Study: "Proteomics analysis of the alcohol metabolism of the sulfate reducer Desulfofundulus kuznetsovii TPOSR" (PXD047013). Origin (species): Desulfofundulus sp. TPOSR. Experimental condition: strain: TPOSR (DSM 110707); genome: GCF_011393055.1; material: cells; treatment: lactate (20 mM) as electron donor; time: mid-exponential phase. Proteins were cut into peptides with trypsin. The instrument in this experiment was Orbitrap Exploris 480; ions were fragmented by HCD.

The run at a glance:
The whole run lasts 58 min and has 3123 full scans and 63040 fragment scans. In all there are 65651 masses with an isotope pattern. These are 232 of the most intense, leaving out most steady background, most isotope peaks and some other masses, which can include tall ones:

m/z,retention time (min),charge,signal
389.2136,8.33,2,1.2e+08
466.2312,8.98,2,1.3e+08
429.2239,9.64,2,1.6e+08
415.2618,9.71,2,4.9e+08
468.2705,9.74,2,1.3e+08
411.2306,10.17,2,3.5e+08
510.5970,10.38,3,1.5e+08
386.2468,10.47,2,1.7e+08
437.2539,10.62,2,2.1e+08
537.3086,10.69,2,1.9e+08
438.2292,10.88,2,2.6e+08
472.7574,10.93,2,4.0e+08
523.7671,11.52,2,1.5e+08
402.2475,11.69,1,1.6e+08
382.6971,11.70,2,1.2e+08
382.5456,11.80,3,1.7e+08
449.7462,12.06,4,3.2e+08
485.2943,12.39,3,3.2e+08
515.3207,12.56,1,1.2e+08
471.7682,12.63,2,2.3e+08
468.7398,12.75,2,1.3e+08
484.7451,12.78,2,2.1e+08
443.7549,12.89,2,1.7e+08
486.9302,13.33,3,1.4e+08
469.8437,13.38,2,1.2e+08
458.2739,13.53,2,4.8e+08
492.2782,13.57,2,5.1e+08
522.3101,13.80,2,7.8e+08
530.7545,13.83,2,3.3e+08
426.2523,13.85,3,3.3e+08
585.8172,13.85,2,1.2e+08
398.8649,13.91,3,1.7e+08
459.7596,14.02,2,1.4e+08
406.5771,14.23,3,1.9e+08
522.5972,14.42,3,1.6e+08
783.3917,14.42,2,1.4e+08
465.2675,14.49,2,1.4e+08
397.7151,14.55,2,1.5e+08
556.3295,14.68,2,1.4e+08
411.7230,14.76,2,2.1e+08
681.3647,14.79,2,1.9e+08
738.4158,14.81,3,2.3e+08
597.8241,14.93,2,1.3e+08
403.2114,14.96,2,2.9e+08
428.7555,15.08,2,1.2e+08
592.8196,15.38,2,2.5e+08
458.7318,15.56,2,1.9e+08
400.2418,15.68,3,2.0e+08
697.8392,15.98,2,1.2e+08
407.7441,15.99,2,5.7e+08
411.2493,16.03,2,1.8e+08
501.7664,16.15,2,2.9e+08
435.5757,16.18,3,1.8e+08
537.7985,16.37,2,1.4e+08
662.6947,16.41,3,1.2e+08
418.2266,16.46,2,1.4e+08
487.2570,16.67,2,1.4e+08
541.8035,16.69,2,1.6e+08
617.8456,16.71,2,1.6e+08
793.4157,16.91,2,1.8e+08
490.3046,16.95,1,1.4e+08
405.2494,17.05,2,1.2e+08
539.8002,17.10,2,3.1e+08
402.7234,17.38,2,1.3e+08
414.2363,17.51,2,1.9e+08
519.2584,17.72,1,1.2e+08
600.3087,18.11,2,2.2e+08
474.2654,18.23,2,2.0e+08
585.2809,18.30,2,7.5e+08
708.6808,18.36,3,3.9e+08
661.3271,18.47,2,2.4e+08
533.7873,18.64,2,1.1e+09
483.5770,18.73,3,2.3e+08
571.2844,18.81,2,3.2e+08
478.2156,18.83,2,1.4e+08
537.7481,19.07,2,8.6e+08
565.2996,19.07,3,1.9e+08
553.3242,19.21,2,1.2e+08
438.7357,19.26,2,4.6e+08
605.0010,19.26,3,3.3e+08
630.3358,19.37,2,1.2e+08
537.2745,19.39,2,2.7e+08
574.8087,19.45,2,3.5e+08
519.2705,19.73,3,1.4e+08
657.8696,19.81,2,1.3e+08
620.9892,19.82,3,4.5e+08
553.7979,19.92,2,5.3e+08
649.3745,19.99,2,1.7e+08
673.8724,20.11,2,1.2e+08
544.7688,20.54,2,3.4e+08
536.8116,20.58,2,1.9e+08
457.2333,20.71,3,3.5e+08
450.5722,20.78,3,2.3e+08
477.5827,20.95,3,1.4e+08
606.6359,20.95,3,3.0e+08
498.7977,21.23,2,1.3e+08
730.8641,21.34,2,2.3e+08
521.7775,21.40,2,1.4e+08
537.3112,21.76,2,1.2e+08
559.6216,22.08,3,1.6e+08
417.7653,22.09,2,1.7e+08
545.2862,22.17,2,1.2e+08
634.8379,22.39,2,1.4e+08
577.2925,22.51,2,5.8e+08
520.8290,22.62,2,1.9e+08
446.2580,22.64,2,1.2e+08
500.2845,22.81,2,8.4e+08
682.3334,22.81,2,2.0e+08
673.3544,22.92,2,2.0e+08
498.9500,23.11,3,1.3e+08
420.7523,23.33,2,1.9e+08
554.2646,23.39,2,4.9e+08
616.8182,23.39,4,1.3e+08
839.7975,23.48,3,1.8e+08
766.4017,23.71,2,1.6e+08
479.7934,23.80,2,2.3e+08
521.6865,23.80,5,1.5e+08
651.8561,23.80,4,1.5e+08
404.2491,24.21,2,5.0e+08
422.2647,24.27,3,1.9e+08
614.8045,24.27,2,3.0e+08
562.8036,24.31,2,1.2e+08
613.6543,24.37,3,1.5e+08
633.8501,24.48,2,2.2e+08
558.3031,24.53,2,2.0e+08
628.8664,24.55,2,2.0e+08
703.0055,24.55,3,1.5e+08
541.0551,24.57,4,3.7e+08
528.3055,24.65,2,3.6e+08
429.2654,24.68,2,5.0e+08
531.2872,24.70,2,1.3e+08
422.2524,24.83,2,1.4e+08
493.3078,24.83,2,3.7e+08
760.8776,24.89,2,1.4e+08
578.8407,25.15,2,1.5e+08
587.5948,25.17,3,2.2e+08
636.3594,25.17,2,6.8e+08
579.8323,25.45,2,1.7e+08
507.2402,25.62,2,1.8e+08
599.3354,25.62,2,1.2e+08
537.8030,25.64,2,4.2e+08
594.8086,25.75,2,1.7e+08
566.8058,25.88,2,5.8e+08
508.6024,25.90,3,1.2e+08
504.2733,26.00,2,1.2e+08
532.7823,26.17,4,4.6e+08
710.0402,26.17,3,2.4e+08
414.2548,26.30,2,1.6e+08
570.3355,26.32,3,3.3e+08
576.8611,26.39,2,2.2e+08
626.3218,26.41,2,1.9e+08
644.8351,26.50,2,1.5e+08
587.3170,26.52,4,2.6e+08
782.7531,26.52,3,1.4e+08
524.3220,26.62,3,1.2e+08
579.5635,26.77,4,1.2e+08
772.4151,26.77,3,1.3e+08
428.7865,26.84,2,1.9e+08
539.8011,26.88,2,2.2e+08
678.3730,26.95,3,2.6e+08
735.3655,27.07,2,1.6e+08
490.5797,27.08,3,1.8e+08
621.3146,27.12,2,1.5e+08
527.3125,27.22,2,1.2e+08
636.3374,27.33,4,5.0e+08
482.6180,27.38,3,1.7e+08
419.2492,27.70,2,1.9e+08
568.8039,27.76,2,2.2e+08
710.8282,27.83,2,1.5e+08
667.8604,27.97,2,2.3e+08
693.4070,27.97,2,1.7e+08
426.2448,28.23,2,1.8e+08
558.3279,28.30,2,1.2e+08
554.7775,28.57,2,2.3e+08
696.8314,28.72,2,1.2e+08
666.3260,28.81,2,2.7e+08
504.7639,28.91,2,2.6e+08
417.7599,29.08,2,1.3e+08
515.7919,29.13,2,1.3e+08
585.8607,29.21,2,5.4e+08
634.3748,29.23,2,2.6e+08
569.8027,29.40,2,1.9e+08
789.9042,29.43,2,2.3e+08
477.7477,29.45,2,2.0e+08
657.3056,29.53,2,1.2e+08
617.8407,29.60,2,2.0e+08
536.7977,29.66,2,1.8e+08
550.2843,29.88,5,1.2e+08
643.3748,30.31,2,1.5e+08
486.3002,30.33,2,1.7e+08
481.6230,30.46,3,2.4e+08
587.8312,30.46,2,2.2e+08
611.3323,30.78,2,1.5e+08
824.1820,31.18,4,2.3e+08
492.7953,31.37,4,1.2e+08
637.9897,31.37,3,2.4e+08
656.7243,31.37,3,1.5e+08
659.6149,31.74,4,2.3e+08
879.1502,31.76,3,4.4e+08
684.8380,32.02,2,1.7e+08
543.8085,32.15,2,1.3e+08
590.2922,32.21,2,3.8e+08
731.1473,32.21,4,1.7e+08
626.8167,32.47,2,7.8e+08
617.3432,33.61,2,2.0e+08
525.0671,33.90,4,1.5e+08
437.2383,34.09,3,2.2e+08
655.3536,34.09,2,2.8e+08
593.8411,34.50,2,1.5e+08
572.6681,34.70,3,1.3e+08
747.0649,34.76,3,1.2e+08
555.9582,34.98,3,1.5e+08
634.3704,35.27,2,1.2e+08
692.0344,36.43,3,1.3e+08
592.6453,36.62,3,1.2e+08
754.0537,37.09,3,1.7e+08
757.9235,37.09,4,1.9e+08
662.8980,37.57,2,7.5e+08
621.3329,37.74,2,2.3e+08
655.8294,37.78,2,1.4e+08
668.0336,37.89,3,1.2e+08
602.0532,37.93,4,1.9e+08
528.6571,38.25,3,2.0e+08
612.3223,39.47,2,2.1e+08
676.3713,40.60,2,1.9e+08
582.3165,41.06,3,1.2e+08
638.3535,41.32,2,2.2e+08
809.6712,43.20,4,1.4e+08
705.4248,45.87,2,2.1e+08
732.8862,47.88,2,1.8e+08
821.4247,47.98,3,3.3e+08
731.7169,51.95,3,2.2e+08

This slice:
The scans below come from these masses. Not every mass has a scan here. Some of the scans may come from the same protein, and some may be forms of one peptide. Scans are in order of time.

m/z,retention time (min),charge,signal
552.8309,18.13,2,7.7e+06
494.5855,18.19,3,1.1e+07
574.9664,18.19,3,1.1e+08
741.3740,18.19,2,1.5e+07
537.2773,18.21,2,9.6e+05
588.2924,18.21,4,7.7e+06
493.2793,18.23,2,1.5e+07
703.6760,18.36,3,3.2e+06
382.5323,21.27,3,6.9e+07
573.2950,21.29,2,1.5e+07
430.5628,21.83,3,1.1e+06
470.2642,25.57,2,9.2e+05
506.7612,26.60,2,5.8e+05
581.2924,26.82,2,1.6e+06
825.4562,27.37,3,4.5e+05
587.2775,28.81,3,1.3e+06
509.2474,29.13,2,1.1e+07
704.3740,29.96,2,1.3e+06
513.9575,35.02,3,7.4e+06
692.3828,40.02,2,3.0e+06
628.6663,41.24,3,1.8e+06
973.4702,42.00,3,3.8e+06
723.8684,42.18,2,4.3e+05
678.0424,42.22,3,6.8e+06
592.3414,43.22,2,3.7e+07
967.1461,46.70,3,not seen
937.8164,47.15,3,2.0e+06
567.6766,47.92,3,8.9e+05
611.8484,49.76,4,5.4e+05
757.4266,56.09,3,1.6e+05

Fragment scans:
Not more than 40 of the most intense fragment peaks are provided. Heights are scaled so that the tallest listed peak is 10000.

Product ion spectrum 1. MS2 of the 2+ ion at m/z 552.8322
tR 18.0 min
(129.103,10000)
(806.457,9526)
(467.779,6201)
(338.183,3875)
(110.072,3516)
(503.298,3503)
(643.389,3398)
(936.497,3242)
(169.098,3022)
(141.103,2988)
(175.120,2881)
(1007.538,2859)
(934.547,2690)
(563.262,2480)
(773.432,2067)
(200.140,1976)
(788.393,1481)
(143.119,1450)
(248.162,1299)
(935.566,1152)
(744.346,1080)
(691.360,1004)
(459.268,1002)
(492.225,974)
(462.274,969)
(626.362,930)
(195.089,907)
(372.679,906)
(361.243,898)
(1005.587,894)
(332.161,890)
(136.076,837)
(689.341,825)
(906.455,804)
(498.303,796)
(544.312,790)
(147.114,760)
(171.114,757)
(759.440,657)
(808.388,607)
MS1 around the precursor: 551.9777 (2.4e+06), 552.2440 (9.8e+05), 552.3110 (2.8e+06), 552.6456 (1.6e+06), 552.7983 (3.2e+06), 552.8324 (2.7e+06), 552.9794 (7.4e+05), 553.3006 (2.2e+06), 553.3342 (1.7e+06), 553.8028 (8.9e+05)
Labelled peaks: Y immonium 136.08; a2 143.12; b2 171.11; y1 175.12; int(AK) 200.14; y7-17^2 459.27; b4 462.27; y7^2 467.78; y8^2 503.30; y5-17 626.36; y5 643.39; y6 806.46; y7 934.55; y8 1005.59
Sequence: VAKYNQLLR - confident, 99%

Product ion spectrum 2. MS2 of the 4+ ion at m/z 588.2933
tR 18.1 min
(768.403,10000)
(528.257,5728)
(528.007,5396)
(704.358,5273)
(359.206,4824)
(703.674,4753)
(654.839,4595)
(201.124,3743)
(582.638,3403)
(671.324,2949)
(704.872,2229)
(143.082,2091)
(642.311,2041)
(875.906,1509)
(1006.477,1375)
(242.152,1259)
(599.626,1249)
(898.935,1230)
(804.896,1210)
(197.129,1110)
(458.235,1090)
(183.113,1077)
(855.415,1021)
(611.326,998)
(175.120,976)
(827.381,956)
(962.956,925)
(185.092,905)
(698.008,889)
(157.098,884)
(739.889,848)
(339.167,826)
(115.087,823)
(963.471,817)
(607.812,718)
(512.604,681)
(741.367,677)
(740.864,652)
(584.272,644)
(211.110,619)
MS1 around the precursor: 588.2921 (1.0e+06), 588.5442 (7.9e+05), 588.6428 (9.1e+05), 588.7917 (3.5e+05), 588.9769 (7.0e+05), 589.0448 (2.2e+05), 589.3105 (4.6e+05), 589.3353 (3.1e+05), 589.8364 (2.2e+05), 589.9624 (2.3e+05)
Labelled peaks: a2 115.09; b2 143.08; y1 175.12; b3 242.15; y3 359.21; y8^2 458.24; y21^4 528.01; y21^4 isotope 528.26; y17^3 599.63; y11^2 607.81; y19^3 642.31; y20^3 671.32; y21^3 703.67; y13^2 740.86; y13^2 isotope 741.37; y15^2 804.90; y16^2 855.42; y17^2 898.94; y19^2 962.96; y20^2 1006.48
Sequence: AAVPSGASTGAHEAVELRDGDPSR - confident, 99%

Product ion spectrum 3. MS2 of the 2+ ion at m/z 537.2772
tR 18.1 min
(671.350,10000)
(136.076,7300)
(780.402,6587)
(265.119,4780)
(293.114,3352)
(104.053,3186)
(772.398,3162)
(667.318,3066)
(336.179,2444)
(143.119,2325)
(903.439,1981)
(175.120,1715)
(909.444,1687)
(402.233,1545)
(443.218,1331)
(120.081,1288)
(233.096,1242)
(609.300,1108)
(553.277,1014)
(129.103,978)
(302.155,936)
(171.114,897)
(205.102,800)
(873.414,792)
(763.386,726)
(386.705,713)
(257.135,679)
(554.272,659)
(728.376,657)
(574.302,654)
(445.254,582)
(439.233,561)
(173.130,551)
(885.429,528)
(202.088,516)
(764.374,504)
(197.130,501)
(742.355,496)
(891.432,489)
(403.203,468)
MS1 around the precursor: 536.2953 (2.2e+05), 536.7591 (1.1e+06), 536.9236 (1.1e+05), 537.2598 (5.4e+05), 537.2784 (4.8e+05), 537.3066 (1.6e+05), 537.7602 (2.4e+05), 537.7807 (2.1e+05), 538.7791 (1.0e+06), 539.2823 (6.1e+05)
Labelled peaks: M immonium 104.05; a2 143.12; b2 171.11; y1 175.12; int(MT-28) 205.10; int(MT) 233.10; b3 302.16; y6^2 336.18; y7^2 386.71; b4 403.20; y8-18^2 443.22; y4 445.25; y5 574.30; y6 671.35; y7 772.40; y8-18 885.43; y8 903.44
Sequence: GLMTPEQAAR - confident, 99%

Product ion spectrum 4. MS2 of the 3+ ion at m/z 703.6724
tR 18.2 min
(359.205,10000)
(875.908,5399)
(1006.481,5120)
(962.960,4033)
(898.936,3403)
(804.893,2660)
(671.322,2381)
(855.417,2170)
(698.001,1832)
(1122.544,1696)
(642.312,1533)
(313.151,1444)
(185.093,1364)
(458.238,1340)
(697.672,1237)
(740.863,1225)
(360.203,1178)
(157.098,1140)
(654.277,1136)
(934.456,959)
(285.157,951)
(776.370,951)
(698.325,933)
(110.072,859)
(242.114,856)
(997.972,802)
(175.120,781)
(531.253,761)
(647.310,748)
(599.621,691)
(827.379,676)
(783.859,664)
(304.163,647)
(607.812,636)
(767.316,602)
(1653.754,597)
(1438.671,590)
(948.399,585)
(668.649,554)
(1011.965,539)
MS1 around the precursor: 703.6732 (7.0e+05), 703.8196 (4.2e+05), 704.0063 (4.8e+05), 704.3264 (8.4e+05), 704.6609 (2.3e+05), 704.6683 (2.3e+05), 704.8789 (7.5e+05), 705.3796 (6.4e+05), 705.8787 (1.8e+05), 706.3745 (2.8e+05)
Compared with scan 2, the neutral mass is about 241.15 Da lighter. Shared peaks include that scan's y13^2, y15^2, y16^2, y17^2, y19^2, y19^3, y20^2 and y20^3.
Labelled peaks: H immonium 110.07; a2 157.10; y1 175.12; b2 185.09; b3 242.11; a4 285.16; b4 313.15; y3 359.21; y8^2 458.24; y5 531.25; y11^2 607.81; y19^3 642.31; y20^3 671.32; p-18^3 697.67; p-17^3 698.00; y13^2 740.86; y15^2 804.89; y16^2 855.42; b18^2 875.91; y17^2 898.94; y18^2 934.46; y19^2 962.96; y20-17^2 997.97; y20^2 1006.48
Sequence: PSGASTGAHEAVELRDGDPSR - confident, 99%

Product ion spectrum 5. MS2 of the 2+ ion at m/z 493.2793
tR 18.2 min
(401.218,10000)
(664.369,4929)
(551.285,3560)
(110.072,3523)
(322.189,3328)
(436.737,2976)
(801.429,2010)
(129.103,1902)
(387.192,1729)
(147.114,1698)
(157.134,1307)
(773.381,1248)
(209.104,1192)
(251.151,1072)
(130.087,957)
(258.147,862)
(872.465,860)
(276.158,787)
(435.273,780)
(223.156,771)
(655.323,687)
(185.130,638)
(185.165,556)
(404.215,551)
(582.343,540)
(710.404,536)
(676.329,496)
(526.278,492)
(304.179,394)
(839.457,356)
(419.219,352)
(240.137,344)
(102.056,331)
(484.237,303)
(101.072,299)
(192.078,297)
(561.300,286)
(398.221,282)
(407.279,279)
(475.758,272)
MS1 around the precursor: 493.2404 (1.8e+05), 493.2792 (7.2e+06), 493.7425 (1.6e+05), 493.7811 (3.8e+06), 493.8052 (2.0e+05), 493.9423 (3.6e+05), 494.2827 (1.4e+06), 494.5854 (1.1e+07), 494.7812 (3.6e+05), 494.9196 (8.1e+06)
Labelled peaks: Q immonium 101.07; E immonium 102.06; H immonium 110.07; y1-18 129.10; y1-17 130.09; y1 147.11; a2 157.13; b2 185.13; int(AH) 209.10; int(HL-28) 223.16; int(HL) 251.15; y2-18 258.15; y2 276.16; b3-18 304.18; b3 322.19; y3-17 387.19; int(HLF) 398.22; y6^2 401.22; y3 404.22; a4 407.28; b4 435.27; y7^2 436.74; int(HLFQ) 526.28; y4 551.29; b5 582.34; y5 664.37; b6 710.40; y6 801.43; y7 872.47
Sequence: LAHLFQEK - confident, 99%

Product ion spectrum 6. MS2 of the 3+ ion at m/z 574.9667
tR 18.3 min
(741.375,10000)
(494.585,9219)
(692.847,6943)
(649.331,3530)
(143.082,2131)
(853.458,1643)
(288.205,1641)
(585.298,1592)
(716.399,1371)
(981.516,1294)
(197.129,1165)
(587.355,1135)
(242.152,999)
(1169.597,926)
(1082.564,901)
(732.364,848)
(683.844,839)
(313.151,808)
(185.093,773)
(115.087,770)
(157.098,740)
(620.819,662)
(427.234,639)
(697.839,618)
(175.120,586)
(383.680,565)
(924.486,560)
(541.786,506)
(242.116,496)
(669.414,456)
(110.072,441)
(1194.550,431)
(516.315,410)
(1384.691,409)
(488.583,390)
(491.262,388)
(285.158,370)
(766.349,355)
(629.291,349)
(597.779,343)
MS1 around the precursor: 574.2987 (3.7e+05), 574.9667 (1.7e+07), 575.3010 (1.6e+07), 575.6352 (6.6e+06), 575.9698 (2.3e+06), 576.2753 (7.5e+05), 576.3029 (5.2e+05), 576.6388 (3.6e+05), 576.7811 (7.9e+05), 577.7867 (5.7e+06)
Compared with scan 2, the neutral mass is about 627.27 Da lighter. The peaks in common include that scan's b2, b3 and y1. Moved by the same mass, divided by the ion's charge: that scan's y13^2 to 427.23 (y7^2 here), y15^2 to 491.26 (y9^2 here), y16^2 to 541.79 (y10^2 here), y17^2 to 585.30 (y11^2 here), y19^2 to 649.33 (y13^2 here).
Labelled peaks: H immonium 110.07; a2 115.09; b2 143.08; int(PS-28) 157.10; y1 175.12; int(PS) 185.09; int(VP) 197.13; int(PSG) 242.12; b3 242.15; y2 288.21; int(PSGA) 313.15; y7^2 427.23; y9^2 491.26; y15^3 494.59; y4 516.32; y10^2 541.79; y11^2 585.30; y5 587.36; y12^2 620.82; y13^2 649.33; y14-18^2 683.84; y14^2 692.85; y6 716.40; y15-18^2 732.36; y15^2 741.38; y7 853.46; y8 924.49; y9 981.52; y10 1082.56; y11 1169.60; y14 1384.69
Sequence: AAVPSGASTGAHEAVELR - confident, 99%

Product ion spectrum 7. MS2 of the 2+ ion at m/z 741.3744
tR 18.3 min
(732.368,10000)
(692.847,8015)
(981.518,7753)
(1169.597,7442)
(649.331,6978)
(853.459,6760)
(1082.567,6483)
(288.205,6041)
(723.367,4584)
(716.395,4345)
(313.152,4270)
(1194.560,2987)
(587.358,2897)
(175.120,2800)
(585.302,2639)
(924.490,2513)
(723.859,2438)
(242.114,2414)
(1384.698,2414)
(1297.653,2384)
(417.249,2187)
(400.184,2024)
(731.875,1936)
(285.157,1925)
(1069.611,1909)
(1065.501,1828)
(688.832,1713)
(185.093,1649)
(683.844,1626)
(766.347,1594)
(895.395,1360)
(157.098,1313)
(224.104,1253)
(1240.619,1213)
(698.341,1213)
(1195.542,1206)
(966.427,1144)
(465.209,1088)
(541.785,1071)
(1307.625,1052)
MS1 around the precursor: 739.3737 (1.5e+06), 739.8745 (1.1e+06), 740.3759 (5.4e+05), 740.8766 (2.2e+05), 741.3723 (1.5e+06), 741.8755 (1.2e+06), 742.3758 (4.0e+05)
Against scan 6, the neutral mass is about 241.14 Da lighter. The two peak together, so the shorter may have broken off the longer in the ion source. The peaks in common include that scan's y9, y10, y10^2, y11, y11^2, y13^2, y14 and y14^2.
Labelled peaks: a2 157.10; y1 175.12; b2 185.09; b3-18 224.10; b3 242.11; a4 285.16; y2 288.21; b4 313.15; b5 400.18; y3 417.25; y10^2 541.79; y11^2 585.30; y5 587.36; y13^2 649.33; y14-18^2 683.84; y14^2 692.85; y6 716.40; p-18^2 732.37; b9 766.35; y7 853.46; b10 895.40; y8 924.49; b11 966.43; y9 981.52; b12 1065.50; y10 1082.57; y11 1169.60; b13 1194.56; y12 1240.62; y13 1297.65; b14 1307.63; y14 1384.70
Sequence: PSGASTGAHEAVELR - confident, 99%

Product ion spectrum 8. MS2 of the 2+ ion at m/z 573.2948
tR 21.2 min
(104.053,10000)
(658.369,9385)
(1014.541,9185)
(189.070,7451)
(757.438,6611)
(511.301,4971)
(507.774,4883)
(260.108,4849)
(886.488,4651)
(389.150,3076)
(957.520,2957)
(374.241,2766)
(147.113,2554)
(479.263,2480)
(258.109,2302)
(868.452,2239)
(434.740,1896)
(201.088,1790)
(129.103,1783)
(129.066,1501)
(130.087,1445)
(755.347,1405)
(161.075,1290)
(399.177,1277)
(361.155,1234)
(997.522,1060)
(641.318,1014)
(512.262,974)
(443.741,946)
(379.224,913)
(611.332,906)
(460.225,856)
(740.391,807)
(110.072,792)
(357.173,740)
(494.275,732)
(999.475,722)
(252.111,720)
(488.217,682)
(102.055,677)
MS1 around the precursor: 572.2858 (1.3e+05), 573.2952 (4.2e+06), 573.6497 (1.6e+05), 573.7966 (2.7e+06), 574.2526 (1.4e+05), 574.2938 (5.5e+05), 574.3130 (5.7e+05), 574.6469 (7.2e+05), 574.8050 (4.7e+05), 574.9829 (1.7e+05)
Labelled peaks: E immonium 102.06; M immonium 104.05; H immonium 110.07; int(GA) 129.07; y1-18 129.10; y1-17 130.09; y1 147.11; a2 161.08; b2 189.07; int(AE) 201.09; int(HN) 252.11; int(GAE) 258.11; b3 260.11; a4 361.16; y3 374.24; y6^2 379.22; b4 389.15; int(FHN) 399.18; y7-18^2 434.74; y7^2 443.74; a5 460.23; y8^2 479.26; b5 488.22; y4-17 494.28; y9^2 507.77; y4 511.30; int(FHNL) 512.26; y5 658.37; y6 757.44; y7 886.49; y8 957.52; y9-17 997.52; b9 999.48; y9 1014.54
Sequence: MGAEVFHNLK - confident, 99%

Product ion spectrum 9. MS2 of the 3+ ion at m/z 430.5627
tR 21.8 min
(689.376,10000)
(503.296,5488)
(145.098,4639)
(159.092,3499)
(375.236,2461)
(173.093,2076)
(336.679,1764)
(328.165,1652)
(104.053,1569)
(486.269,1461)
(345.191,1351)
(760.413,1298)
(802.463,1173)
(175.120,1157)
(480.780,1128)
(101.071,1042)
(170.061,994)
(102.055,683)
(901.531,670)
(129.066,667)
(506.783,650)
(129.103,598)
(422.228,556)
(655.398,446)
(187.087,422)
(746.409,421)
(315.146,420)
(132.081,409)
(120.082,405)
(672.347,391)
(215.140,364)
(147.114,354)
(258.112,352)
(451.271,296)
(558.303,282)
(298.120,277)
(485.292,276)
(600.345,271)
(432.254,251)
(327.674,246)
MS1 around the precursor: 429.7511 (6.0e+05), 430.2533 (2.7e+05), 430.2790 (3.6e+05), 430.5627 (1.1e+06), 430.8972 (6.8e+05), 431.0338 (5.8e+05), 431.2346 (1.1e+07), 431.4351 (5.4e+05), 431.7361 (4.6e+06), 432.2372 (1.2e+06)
Labelled peaks: E immonium 102.06; M immonium 104.05; F immonium 120.08; y1-18 129.10; y1 147.11; y7^2 451.27; y8-18^2 506.78; y5 655.40; y6 802.46; y7 901.53
Sequence: MGAEVFH[+15.9949]NLKK - unlikely, 35%

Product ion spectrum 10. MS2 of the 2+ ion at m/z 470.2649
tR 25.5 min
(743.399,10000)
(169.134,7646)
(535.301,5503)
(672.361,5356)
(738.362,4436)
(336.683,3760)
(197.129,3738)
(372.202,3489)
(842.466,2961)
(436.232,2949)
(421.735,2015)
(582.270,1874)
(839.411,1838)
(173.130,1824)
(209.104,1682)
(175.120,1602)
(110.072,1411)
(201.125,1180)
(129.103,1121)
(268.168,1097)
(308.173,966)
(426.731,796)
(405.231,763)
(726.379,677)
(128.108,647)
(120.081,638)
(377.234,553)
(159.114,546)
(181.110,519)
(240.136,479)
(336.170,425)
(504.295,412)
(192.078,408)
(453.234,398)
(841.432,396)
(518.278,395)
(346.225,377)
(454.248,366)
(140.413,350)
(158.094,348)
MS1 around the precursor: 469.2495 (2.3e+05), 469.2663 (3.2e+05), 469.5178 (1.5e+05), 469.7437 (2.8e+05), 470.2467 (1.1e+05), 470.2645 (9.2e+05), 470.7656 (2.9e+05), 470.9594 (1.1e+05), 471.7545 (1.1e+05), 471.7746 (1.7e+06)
Labelled peaks: H immonium 110.07; F immonium 120.08; y1-17 158.09; a2 169.13; y1 175.12; int(AH-28) 181.11; b2 197.13; int(AH) 209.10; b3 268.17; int(VAH) 308.17; y5^2 336.68; y6^2 372.20; y7^2 421.74; y3 436.23; b5 504.30; y4-17 518.28; y4 535.30; y5 672.36; y6 743.40; y7 842.47
Sequence: PVAHVFNR - confident, 99%

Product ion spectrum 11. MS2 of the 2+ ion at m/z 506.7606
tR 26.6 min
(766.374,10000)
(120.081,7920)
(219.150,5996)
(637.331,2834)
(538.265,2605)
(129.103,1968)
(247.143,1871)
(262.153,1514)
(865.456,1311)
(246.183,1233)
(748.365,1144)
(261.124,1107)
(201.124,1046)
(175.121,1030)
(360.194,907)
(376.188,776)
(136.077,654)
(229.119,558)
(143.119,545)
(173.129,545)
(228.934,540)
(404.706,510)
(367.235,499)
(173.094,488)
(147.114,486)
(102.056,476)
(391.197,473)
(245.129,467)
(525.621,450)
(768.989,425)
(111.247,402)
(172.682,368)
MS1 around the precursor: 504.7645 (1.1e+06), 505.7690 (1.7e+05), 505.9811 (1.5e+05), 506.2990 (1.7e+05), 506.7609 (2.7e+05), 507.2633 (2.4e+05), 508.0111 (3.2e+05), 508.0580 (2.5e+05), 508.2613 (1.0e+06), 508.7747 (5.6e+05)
Labelled peaks: E immonium 102.06; F immonium 120.08; y1 175.12; int(VE-28) 201.12; a2 219.15; int(VE) 229.12; y2-17 245.13; b2 247.14; y4-17^2 261.12; y2 262.15; b3 376.19; y3 391.20; y4 538.27; y5 637.33; y6-18 748.37; y6 766.37; y7 865.46
Sequence: FVEVFESR - confident, 99%

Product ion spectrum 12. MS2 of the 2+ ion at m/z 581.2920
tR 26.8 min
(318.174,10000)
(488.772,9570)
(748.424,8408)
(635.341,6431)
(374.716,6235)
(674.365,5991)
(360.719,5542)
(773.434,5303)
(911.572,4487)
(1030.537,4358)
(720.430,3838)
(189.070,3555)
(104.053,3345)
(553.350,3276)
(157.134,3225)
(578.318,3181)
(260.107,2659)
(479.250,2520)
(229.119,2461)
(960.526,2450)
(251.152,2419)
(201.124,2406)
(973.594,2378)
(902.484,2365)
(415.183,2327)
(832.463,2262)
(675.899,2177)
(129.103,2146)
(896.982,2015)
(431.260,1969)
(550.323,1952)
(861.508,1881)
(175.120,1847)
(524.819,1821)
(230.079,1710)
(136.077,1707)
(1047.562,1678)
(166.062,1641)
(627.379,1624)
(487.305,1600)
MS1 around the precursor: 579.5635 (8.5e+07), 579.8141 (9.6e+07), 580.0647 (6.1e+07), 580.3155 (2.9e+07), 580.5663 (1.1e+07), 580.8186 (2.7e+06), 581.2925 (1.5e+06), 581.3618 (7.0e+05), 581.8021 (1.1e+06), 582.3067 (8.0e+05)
Compared with scan 8, the neutral mass is about 15.99 Da heavier. Recurring here: scan 8's b2 and b3. Shifted by that mass: that scan's y5 to 674.37, y6 to 773.43, y7 to 902.48, y9 to 1030.54.
Labelled peaks: M immonium 104.05; y1-18 129.10; b2 189.07; b3 260.11; y5 674.37; y6 773.43; y7 902.48; y9 1030.54
Sequence: MGAEVFH[+15.9949]NLK - possible, 50%

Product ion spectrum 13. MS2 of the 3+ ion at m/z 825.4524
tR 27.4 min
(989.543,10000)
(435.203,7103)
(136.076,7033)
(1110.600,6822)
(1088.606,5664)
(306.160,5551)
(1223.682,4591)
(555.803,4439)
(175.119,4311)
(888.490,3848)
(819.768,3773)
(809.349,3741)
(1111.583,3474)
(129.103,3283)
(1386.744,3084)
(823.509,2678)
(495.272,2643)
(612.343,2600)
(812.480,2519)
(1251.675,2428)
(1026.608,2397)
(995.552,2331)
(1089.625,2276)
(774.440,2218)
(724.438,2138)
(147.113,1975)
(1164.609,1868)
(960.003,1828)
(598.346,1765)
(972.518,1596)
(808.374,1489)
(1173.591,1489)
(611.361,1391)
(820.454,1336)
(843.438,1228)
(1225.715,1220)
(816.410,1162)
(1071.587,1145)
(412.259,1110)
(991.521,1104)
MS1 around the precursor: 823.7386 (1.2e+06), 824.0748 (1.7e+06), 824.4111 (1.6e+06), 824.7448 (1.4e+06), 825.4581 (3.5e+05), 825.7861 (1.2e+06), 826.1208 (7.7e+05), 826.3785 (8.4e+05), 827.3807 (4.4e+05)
Labelled peaks: y1-18 129.10; Y immonium 136.08; y1 147.11; b8^2 412.26; y8^2 495.27; b11^2 555.80; b6 611.36; b12^2 612.34; b7 724.44; y6 774.44; p-17^3 819.77; b8 823.51; y7 888.49; y8-17 972.52; y8 989.54; b10 995.55; y9-17 1071.59; y9 1088.61; b11 1110.60; b21^2 1164.61; b12 1223.68; y10 1251.68; b13 1386.74
Sequence: LGGRVQIVGDDLYVTNTERLQK - confident, 99%

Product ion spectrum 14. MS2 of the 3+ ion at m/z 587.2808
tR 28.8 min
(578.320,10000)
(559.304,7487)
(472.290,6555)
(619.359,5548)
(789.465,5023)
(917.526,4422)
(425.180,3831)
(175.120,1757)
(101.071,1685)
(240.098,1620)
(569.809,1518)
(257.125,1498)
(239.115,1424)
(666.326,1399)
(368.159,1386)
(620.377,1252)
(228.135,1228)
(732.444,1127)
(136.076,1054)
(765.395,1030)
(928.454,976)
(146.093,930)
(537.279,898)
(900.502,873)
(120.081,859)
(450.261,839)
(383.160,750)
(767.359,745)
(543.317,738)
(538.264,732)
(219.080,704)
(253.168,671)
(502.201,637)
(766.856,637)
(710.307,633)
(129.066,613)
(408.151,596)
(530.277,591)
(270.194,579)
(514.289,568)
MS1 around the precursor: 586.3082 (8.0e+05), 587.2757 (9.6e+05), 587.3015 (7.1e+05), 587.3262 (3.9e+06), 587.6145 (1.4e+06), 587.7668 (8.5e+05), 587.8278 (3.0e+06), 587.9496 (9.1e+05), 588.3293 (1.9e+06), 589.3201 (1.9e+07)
Labelled peaks: no assignments
Sequence: no reliable match

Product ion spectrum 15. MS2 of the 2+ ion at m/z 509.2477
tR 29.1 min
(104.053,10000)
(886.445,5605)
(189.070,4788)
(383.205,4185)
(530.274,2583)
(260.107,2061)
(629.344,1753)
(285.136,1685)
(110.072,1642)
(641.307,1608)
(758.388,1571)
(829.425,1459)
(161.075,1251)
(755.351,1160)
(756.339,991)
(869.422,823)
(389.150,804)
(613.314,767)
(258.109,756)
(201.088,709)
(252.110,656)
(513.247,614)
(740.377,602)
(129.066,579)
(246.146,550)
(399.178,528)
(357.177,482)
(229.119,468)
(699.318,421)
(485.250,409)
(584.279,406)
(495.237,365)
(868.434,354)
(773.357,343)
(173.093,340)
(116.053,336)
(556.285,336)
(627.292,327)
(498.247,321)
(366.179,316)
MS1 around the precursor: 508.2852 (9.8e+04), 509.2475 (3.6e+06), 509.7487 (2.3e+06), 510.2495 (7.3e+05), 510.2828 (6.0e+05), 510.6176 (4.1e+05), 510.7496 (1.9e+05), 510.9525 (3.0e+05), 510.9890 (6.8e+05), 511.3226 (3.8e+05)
Relative to scan 8, this peptide measures about 128.09 Da lighter. Shared peaks include scan 8's b2, b3 and b4. Moved by the same mass: scan 8's y3 to 246.15 (y2 here), y4 to 383.21 (y3 here), y5 to 530.27 (y4 here), y6 to 629.34 (y5 here), y7 to 758.39 (y6 here).
Labelled peaks: M immonium 104.05; H immonium 110.07; int(GA) 129.07; a2 161.08; int(AE-28) 173.09; b2 189.07; int(AE) 201.09; y2-17 229.12; y2 246.15; int(HN) 252.11; int(GAE) 258.11; b3 260.11; int(FH) 285.14; int(GAEV) 357.18; y3-17 366.18; y3 383.21; b4 389.15; int(FHN) 399.18; int(VFHN) 498.25; y4-17 513.25; y4 530.27; y5 629.34; y6-18 740.38; y6 758.39; y7 829.43; y8-18 868.43; y8-17 869.42; y8 886.45
Sequence: MGAEVFHNL - confident, 99%

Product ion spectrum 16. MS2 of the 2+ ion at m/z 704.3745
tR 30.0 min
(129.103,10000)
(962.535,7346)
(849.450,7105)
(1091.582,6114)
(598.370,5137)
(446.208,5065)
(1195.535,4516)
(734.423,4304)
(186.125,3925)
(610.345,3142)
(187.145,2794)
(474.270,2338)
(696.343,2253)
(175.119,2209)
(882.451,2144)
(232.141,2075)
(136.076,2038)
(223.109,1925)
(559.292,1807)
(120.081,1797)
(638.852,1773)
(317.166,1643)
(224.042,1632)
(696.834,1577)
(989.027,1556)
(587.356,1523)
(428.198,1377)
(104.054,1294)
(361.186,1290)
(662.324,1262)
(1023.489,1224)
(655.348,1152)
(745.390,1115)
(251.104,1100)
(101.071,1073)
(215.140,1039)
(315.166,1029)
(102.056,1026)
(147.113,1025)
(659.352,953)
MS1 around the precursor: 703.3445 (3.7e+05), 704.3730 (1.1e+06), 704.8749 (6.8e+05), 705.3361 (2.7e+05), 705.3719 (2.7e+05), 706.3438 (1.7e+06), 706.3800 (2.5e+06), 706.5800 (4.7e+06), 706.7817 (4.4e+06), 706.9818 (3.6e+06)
Labelled peaks: E immonium 102.06; M immonium 104.05; F immonium 120.08; y1 175.12; int(GK) 186.13; y2 232.14; int(GKE) 315.17; b3 317.17; y3 361.19; b4-18 428.20; b4 446.21; y4 474.27; b5 559.29; y5 587.36; y10^2 610.35; y11^2 638.85; y6 734.42; y7 849.45; y8 962.54; y9 1091.58
Sequence: MGKEIDFIIEGR - confident, 99%

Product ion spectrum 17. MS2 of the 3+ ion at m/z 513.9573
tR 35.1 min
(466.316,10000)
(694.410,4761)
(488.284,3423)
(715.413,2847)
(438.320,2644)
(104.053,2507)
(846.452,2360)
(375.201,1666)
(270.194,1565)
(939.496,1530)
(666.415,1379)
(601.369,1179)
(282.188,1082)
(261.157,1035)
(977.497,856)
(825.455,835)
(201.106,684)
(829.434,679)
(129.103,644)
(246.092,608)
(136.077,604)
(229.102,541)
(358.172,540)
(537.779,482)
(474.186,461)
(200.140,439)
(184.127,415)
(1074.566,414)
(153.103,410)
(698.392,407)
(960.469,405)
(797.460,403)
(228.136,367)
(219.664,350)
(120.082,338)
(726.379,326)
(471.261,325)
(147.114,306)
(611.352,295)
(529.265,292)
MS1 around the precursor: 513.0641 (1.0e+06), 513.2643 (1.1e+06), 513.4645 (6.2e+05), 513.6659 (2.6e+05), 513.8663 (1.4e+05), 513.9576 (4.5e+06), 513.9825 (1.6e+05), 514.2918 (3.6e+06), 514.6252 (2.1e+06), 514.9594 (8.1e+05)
Labelled peaks: M immonium 104.05; y1-18 129.10; y1 147.11; b3^2 184.13; int(NI-28) 200.14; int(PM-28) 201.11; int(NI) 228.14; int(PM) 229.10; int(MN) 246.09; y3 261.16; b2 270.19; b5^2 282.19; y4-17 358.17; y4 375.20; a4 438.32; b4 466.32; y5-17 471.26; int(PMMN) 474.19; y5 488.28; y10-17^2 529.27; y10^2 537.78; y6 601.37; a6 666.42; b6 694.41; y7-17 698.39; y7 715.41; a7 797.46; b7 825.46; y8-17 829.43; y8 846.45; b8 939.50; y9-17 960.47; y9 977.50
Sequence: RLPVPMMNILNGGK - confident, 99%

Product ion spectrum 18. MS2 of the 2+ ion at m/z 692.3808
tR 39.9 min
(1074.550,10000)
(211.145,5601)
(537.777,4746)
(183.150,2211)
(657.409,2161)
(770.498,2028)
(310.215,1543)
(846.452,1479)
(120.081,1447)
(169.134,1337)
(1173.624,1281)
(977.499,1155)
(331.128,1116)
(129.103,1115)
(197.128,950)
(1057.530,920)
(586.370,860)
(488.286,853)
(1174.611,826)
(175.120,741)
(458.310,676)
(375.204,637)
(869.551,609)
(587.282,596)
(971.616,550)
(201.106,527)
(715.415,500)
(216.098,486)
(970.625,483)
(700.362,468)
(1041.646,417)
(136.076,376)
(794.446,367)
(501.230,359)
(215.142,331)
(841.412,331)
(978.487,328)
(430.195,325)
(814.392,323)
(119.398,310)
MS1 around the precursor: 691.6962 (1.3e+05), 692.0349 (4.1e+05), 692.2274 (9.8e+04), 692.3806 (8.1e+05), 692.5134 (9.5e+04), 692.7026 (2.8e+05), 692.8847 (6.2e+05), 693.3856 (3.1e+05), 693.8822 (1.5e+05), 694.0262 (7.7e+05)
Against scan 17, the neutral mass is about 156.10 Da lighter. Recurring here: that scan's y4, y5, y7, y8, y9 and y10^2. Shifted by that mass: that scan's b4 to 310.22 (b3 here).
Labelled peaks: y1-18 129.10; int(PV-28) 169.13; a2 183.15; int(PV) 197.13; b2 211.15; b3 310.22; y4 375.20; y5 488.29; y10^2 537.78; y7 715.42; y8 846.45; y9 977.50; y10-17 1057.53; y10 1074.55; y11 1173.62
Sequence: LPVPMMNILNGGK - confident, 99%
Probable second peptide in the scan: TNDVAGDGTTTATVLAQAIVR, 3+, precursor 692.03. Ions: y1 175.12; b2 216.10; b3 331.13; b4 430.20; y4 458.31; y5 586.37; y6 657.41; y7 770.50; y10 1041.65

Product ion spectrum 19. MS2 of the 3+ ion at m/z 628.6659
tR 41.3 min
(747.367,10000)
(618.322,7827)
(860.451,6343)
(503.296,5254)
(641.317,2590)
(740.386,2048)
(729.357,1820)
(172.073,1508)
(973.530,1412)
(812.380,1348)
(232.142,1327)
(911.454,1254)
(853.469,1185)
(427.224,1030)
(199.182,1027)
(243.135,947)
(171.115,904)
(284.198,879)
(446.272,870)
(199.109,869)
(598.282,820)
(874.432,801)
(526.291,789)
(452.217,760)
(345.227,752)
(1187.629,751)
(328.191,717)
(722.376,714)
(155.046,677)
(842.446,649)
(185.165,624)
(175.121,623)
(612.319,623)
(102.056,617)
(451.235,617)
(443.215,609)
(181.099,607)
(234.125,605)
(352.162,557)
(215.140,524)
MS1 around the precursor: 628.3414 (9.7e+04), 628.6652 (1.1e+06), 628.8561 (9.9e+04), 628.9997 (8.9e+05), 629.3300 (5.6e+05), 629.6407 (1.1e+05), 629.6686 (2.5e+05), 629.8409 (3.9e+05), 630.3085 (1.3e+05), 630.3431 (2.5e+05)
Labelled peaks: E immonium 102.06; b2-17 155.05; int(LG) 171.12; b2 172.07; y1 175.12; int(PT-18) 181.10; int(PT) 199.11; int(TL) 215.14; y2 232.14; int(LE) 243.14; int(VEV) 328.19; y3 345.23; b4-18 352.16; int(PTVE) 427.22; int(VEVD) 443.22; y4 446.27; b5-18 451.24; b5-17 452.22; y5 503.30; int(PTVEV) 526.29; b6 598.28; y6 618.32; int(PTVEVD) 641.32; y7-18 729.36; y7 747.37; b8 812.38; y8-18 842.45; y8 860.45; b9 911.45; y9 973.53; y11 1187.63
Sequence: GNPTVEVDVLLEDGTLGR - confident, 99%

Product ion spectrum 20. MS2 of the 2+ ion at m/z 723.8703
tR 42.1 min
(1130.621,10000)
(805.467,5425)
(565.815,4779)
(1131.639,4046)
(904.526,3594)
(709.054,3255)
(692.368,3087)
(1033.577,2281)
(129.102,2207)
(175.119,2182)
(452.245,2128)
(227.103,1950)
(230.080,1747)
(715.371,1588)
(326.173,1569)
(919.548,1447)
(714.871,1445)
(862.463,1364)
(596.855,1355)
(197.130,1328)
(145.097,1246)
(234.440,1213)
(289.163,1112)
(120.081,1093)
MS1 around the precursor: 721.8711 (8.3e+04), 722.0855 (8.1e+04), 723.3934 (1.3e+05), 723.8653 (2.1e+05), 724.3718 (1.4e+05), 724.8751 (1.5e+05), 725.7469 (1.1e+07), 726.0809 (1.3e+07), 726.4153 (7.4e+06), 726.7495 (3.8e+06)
Labelled peaks: F immonium 120.08; y1 175.12; int(PE) 227.10; b3 230.08; int(PEV) 326.17; y9^2 565.82; y5 692.37; p-18^2 714.87; p-18^2 isotope 715.37; y6 805.47; y7 904.53; y8 1033.58; y9 1130.62
Sequence: DGGSPEVIQEIFR - confident, 99%

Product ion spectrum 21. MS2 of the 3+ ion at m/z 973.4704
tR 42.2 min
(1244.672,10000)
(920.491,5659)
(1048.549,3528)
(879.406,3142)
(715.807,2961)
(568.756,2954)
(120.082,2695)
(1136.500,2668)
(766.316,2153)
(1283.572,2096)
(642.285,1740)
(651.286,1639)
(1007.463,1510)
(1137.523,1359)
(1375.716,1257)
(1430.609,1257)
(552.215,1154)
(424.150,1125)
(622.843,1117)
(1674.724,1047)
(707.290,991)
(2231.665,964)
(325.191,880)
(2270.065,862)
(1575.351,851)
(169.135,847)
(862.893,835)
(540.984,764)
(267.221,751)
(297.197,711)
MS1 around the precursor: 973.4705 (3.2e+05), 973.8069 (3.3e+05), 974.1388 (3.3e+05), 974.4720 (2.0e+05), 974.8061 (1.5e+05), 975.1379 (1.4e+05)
Labelled peaks: F immonium 120.08; int(PVGA) 325.19; b5 552.22; b10^2 568.76; b11^2 642.29; b6 651.29; b12-17^2 707.29; b12^2 715.81; b7 766.32; b8 879.41; b9 1007.46; b10 1136.50; b11 1283.57; b12 1430.61; b14 1674.72
Sequence: HADNNVDIQEFM[+15.9949]IMPVGAPNFAEALR with an M+3 precursor - possible, 60%; or HADNNVDIQEFM[+15.9949]IMPVGAPN[+0.9840]FAEALR with an M+2 precursor - unlikely, 30%
Deamidation and a 13C precursor both add about 1 Da.

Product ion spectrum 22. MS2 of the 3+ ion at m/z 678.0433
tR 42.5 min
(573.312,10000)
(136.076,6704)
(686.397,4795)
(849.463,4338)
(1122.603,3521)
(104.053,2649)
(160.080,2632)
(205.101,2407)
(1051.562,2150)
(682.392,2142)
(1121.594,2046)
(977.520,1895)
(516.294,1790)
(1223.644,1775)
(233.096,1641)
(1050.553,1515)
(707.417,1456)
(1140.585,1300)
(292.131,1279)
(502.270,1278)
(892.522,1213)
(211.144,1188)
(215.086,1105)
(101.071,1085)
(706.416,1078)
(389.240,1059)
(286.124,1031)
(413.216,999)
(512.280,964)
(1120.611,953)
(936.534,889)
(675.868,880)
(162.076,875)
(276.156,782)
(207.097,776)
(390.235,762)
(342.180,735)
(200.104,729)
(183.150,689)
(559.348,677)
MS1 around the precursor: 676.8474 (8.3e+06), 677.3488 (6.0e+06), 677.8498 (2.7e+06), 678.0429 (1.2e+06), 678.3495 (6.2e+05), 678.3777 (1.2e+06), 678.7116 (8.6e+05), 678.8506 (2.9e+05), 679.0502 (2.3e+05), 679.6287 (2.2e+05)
Labelled peaks: Q immonium 101.07; Y immonium 136.08; int(LP-28) 183.15; int(AQ) 200.10; int(LP) 211.14; int(YQ) 292.13; b4 342.18; b5 413.22; int(PLYQ) 502.27; b6 512.28; y5 516.29; y6 573.31; y12^2 675.87; b8 682.39; y7 686.40; y8 849.46; b10 892.52; y9 977.52; y10 1140.59
Sequence: AAAQAVGLPLYQYLGGVNAR - confident, 99%

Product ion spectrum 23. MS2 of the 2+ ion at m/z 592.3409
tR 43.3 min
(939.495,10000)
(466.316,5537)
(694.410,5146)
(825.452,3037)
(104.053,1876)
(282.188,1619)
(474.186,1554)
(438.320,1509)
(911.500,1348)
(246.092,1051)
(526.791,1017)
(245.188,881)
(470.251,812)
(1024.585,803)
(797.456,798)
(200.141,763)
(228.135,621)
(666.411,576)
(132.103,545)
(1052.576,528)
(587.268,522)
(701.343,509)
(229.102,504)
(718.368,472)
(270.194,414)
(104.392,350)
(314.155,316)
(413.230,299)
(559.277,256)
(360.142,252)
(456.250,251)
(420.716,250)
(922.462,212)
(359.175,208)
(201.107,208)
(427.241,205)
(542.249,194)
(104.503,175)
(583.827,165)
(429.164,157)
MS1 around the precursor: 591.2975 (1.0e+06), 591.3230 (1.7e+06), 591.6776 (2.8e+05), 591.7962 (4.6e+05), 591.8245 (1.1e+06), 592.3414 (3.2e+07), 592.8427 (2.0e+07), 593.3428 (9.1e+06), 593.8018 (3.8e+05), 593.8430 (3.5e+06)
Relative to scan 17, the neutral mass is about 356.18 Da lighter. The peaks in common include that scan's b2, b4, b5^2, b6, b7 and b8. Moved by the same mass: that scan's y5 to 132.10 (y1 here), y6 to 245.19 (y2 here).
Labelled peaks: M immonium 104.05; y1 132.10; int(NI-28) 200.14; int(PM-28) 201.11; int(NI) 228.14; int(PM) 229.10; y2 245.19; int(MN) 246.09; b2 270.19; b5^2 282.19; int(MNI) 359.18; int(PMM) 360.14; b7^2 413.23; a4 438.32; b4 466.32; b8^2 470.25; int(PMMN) 474.19; b9^2 526.79; p-17^2 583.83; int(PMMNI) 587.27; a6 666.41; b6 694.41; y6-17 701.34; y6 718.37; a7 797.46; b7 825.45; a8 911.50; b8-17 922.46; b8 939.50; a9 1024.59; b9 1052.58
Sequence: RLPVPMMNIL - confident, 99%

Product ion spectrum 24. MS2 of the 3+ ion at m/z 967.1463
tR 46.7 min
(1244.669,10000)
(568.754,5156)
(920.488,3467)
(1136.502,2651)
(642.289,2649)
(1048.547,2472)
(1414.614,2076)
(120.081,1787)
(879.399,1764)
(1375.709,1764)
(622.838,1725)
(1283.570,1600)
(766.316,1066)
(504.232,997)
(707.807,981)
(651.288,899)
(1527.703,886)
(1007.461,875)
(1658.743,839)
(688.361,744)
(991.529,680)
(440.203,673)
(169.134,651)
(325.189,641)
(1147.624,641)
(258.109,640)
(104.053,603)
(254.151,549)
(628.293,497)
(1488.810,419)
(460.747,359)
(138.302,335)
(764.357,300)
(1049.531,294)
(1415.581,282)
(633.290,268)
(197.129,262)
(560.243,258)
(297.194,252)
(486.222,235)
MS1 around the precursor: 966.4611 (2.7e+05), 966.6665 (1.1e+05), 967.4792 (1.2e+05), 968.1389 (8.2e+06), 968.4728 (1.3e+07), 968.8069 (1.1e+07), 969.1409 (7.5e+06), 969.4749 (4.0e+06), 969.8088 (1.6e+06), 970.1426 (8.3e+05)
Labelled peaks: M immonium 104.05; F immonium 120.08; int(PV-28) 169.13; int(PV) 197.13; int(PVG) 254.15; int(QE) 258.11; int(PVGA) 325.19; b8^2 440.20; int(DIQE) 486.22; b9^2 504.23; b10-17^2 560.24; b10^2 568.75; b11-18^2 633.29; b11^2 642.29; b6 651.29; b12^2 707.81; b13^2 764.36; b7 766.32; b8 879.40; b9 1007.46; b10 1136.50; b11 1283.57; b12 1414.61; b13 1527.70; b14 1658.74
Sequence: HADNNVDIQEFMIMPVGAPNFAEALR - probable, 90%

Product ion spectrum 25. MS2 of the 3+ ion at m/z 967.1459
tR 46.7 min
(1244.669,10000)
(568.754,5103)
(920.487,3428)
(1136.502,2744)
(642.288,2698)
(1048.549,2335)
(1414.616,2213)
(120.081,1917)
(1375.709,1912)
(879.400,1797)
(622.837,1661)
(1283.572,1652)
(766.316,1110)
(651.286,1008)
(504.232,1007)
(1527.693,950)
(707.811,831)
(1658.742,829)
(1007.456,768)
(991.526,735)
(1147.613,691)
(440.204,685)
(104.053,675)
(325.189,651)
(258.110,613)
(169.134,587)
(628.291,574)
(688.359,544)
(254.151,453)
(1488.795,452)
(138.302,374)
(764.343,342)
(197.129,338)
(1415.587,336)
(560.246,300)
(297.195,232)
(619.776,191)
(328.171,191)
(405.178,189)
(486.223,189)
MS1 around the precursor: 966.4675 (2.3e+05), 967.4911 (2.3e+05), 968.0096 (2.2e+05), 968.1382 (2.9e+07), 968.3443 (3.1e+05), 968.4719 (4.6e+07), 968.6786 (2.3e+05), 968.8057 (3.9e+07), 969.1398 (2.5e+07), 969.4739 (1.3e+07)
The same precursor as scan 24 and at about the same time. Shared peaks include scan 24's b10, b10^2, b11, b11^2, b12, b12^2, b13 and b14.
Labelled peaks: M immonium 104.05; F immonium 120.08; int(PV-28) 169.13; int(PV) 197.13; int(PVG) 254.15; int(QE) 258.11; int(PVGA) 325.19; int(MPV) 328.17; int(QEF) 405.18; b8^2 440.20; int(DIQE) 486.22; b9^2 504.23; b10-17^2 560.25; b10^2 568.75; b11^2 642.29; b6 651.29; b12^2 707.81; b7 766.32; b8 879.40; b9 1007.46; b10 1136.50; b11 1283.57; b12 1414.62; b13 1527.69; b14 1658.74
Sequence: HADNNVDIQEFMIMPVGAPNFAEALR - probable, 90%

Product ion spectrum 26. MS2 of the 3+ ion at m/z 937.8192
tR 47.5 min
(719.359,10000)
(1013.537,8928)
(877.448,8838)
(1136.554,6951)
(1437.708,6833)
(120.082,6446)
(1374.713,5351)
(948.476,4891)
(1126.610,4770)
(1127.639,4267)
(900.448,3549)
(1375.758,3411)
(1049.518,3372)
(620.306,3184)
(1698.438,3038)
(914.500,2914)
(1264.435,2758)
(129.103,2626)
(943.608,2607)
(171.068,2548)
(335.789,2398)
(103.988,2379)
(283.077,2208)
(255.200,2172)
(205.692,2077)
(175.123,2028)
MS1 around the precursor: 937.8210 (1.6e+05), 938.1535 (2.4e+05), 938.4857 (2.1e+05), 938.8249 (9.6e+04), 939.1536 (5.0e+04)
Labelled peaks: F immonium 120.08; y6 620.31; y7 719.36; y9 877.45; b8 900.45; y10 948.48; b9 1013.54; y11 1049.52; b10 1126.61; y12 1136.55; b12 1374.71; y15 1437.71
Sequence: ASDREILDLIFTPGFSTAGTVSDVSGR - probable, 90%

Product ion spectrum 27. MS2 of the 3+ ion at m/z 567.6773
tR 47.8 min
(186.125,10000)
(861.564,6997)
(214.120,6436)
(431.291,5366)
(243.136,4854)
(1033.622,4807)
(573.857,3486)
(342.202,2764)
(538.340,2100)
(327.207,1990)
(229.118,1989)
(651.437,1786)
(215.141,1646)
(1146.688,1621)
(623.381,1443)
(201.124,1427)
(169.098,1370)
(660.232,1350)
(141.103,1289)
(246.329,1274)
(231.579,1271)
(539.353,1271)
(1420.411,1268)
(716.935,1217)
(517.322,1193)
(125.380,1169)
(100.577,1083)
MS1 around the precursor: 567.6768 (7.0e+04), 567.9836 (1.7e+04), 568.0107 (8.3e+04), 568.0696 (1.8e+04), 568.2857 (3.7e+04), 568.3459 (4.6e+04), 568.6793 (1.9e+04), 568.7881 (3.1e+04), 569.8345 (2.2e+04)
Labelled peaks: a2 186.13; int(EV-28) 201.12; b2 214.12; int(IE-28) 215.14; int(EV) 229.12; int(IE) 243.14; b3 327.21; int(VIE) 342.20; y7^2 431.29; y9^2 517.32; y4 538.34; y10^2 573.86; y11^2 623.38; y5 651.44; y7 861.56; y9 1033.62; y10 1146.69
Sequence: NVIEVIGDPLIHLLR - confident, 99%

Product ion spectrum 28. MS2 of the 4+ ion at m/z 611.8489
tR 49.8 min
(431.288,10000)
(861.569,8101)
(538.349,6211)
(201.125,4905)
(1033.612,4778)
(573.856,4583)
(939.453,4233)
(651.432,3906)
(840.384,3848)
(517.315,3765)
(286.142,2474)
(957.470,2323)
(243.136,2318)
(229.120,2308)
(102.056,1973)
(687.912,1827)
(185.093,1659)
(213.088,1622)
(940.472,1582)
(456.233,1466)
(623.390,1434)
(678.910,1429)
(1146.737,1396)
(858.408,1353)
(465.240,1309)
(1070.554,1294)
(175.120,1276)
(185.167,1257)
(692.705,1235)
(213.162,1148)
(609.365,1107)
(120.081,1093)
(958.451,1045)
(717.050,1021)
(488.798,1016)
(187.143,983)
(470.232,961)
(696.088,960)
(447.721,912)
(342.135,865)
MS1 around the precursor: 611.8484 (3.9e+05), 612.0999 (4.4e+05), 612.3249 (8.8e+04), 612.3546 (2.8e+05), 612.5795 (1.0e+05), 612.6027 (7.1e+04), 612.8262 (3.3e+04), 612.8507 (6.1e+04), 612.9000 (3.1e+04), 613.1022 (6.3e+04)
Compared with scan 27, this peptide measures about 743.36 Da heavier. Shared peaks include that scan's y4, y5, y7, y7^2, y9, y9^2, y10^2 and y11^2. Moved by the same mass: that scan's b2 to 957.47 (b8 here), b3 to 1070.55 (b9 here).
Labelled peaks: a1 102.06; y1 175.12; int(VI-28) 185.17; int(LD-28) 201.13; b2-18 213.09; int(VI) 213.16; int(LD) 229.12; int(EL) 243.14; int(IGD) 286.14; b3-18 342.14; y7^2 431.29; b8-18^2 470.23; y8^2 488.80; y9^2 517.32; y4 538.35; y10^2 573.86; y11^2 623.39; y5 651.43; y12-18^2 678.91; y12^2 687.91; b7-18 840.38; b7 858.41; y7 861.57; b8-18 939.45; b8 957.47; y9 1033.61; b9 1070.55
Sequence: ETELDRNVIEVIGDPLIHLLR - confident, 99%

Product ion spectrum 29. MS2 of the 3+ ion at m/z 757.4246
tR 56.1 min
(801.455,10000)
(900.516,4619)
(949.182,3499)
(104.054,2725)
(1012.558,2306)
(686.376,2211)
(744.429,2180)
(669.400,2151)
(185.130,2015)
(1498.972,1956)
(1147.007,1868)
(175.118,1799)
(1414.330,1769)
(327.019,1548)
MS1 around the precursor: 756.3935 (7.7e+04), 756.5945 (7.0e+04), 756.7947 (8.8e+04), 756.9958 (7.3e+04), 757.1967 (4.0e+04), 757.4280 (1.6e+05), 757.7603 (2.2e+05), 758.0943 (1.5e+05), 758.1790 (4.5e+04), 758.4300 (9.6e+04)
Labelled peaks: M immonium 104.05; y1 175.12; y12^2 686.38; y6 744.43; y7 801.46; y8 900.52; b9 1012.56
Sequence: VDVQKLDTLMNLVGELVIDR - probable, 90%

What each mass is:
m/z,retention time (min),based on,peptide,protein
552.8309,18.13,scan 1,VAKYNQLLR,eno
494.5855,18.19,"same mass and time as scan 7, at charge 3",PSGASTGAHEAVELR,eno
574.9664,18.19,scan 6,AAVPSGASTGAHEAVELR,eno
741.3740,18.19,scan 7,PSGASTGAHEAVELR,eno
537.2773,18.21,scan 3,GLMTPEQAAR,Chemotaxis protein CheA (A0A1M6K131)
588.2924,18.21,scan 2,AAVPSGASTGAHEAVELRDGDPSR,eno
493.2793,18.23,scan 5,LAHLFQEK,a variant or close relative of Chemotaxis protein CheA (A0A1M6K131)
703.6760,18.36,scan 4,PSGASTGAHEAVELRDGDPSR,eno
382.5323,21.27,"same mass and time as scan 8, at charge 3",MGAEVFHNLK,eno
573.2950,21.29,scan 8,MGAEVFHNLK,eno
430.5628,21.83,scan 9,MGAEVFH[+15.9949]NLKK (only a guess),"eno, if the peptide is right"
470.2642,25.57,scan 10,PVAHVFNR,Chemotaxis protein CheA (A0A1M6K131)
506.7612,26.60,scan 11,FVEVFESR,Chemotaxis protein CheA (A0A1M6K131)
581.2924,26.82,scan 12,MGAEVFH[+15.9949]NLK (uncertain),"eno, if the peptide is right"
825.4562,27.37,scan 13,LGGRVQIVGDDLYVTNTERLQK,eno
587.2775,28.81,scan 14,unlabelled,-
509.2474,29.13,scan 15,MGAEVFHNL,eno
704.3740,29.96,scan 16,MGKEIDFIIEGR,Chemotaxis protein CheA (A0A1M6K131)
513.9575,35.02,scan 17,RLPVPMMNILNGGK,eno
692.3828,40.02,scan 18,LPVPMMNILNGGK,eno
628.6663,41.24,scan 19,GNPTVEVDVLLEDGTLGR,eno
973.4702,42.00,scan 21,HADNNVDIQEFM[+15.9949]IMPVGAPNFAEALR with an M+3 precursor (uncertain),a variant or close relative of eno
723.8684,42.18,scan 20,DGGSPEVIQEIFR,a variant or close relative of Chemotaxis protein CheA (A0A1M6K131)
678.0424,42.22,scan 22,AAAQAVGLPLYQYLGGVNAR,eno
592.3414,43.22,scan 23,RLPVPMMNIL,eno
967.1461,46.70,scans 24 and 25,HADNNVDIQEFMIMPVGAPNFAEALR,a variant or close relative of eno
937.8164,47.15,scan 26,ASDREILDLIFTPGFSTAGTVSDVSGR,Chemotaxis protein CheA (A0A1M6K131)
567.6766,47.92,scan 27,NVIEVIGDPLIHLLR,Chemotaxis protein CheA (A0A1M6K131)
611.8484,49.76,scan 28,ETELDRNVIEVIGDPLIHLLR,Chemotaxis protein CheA (A0A1M6K131)
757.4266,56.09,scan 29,VDVQKLDTLMNLVGELVIDR,Chemotaxis protein CheA (A0A1M6K131)

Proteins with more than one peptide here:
- Scans 1, 2, 4, 6, 7, 8, 13, 15, 17, 18, 19, 21, 22, 23, 24 and 25: 14 peptides of Enolase (eno, A0A1M6C4K1, Desulfofundulus thermosubterraneus) or of its close relatives. Scans 9 and 12 may belong here too.
- Scans 3, 5, 10, 11, 16, 20, 26, 27, 28 and 29: 10 peptides of Chemotaxis protein CheA (SAMN02745219_02756, A0A1M6K131, Desulfofundulus thermosubterraneus) or of its close relatives.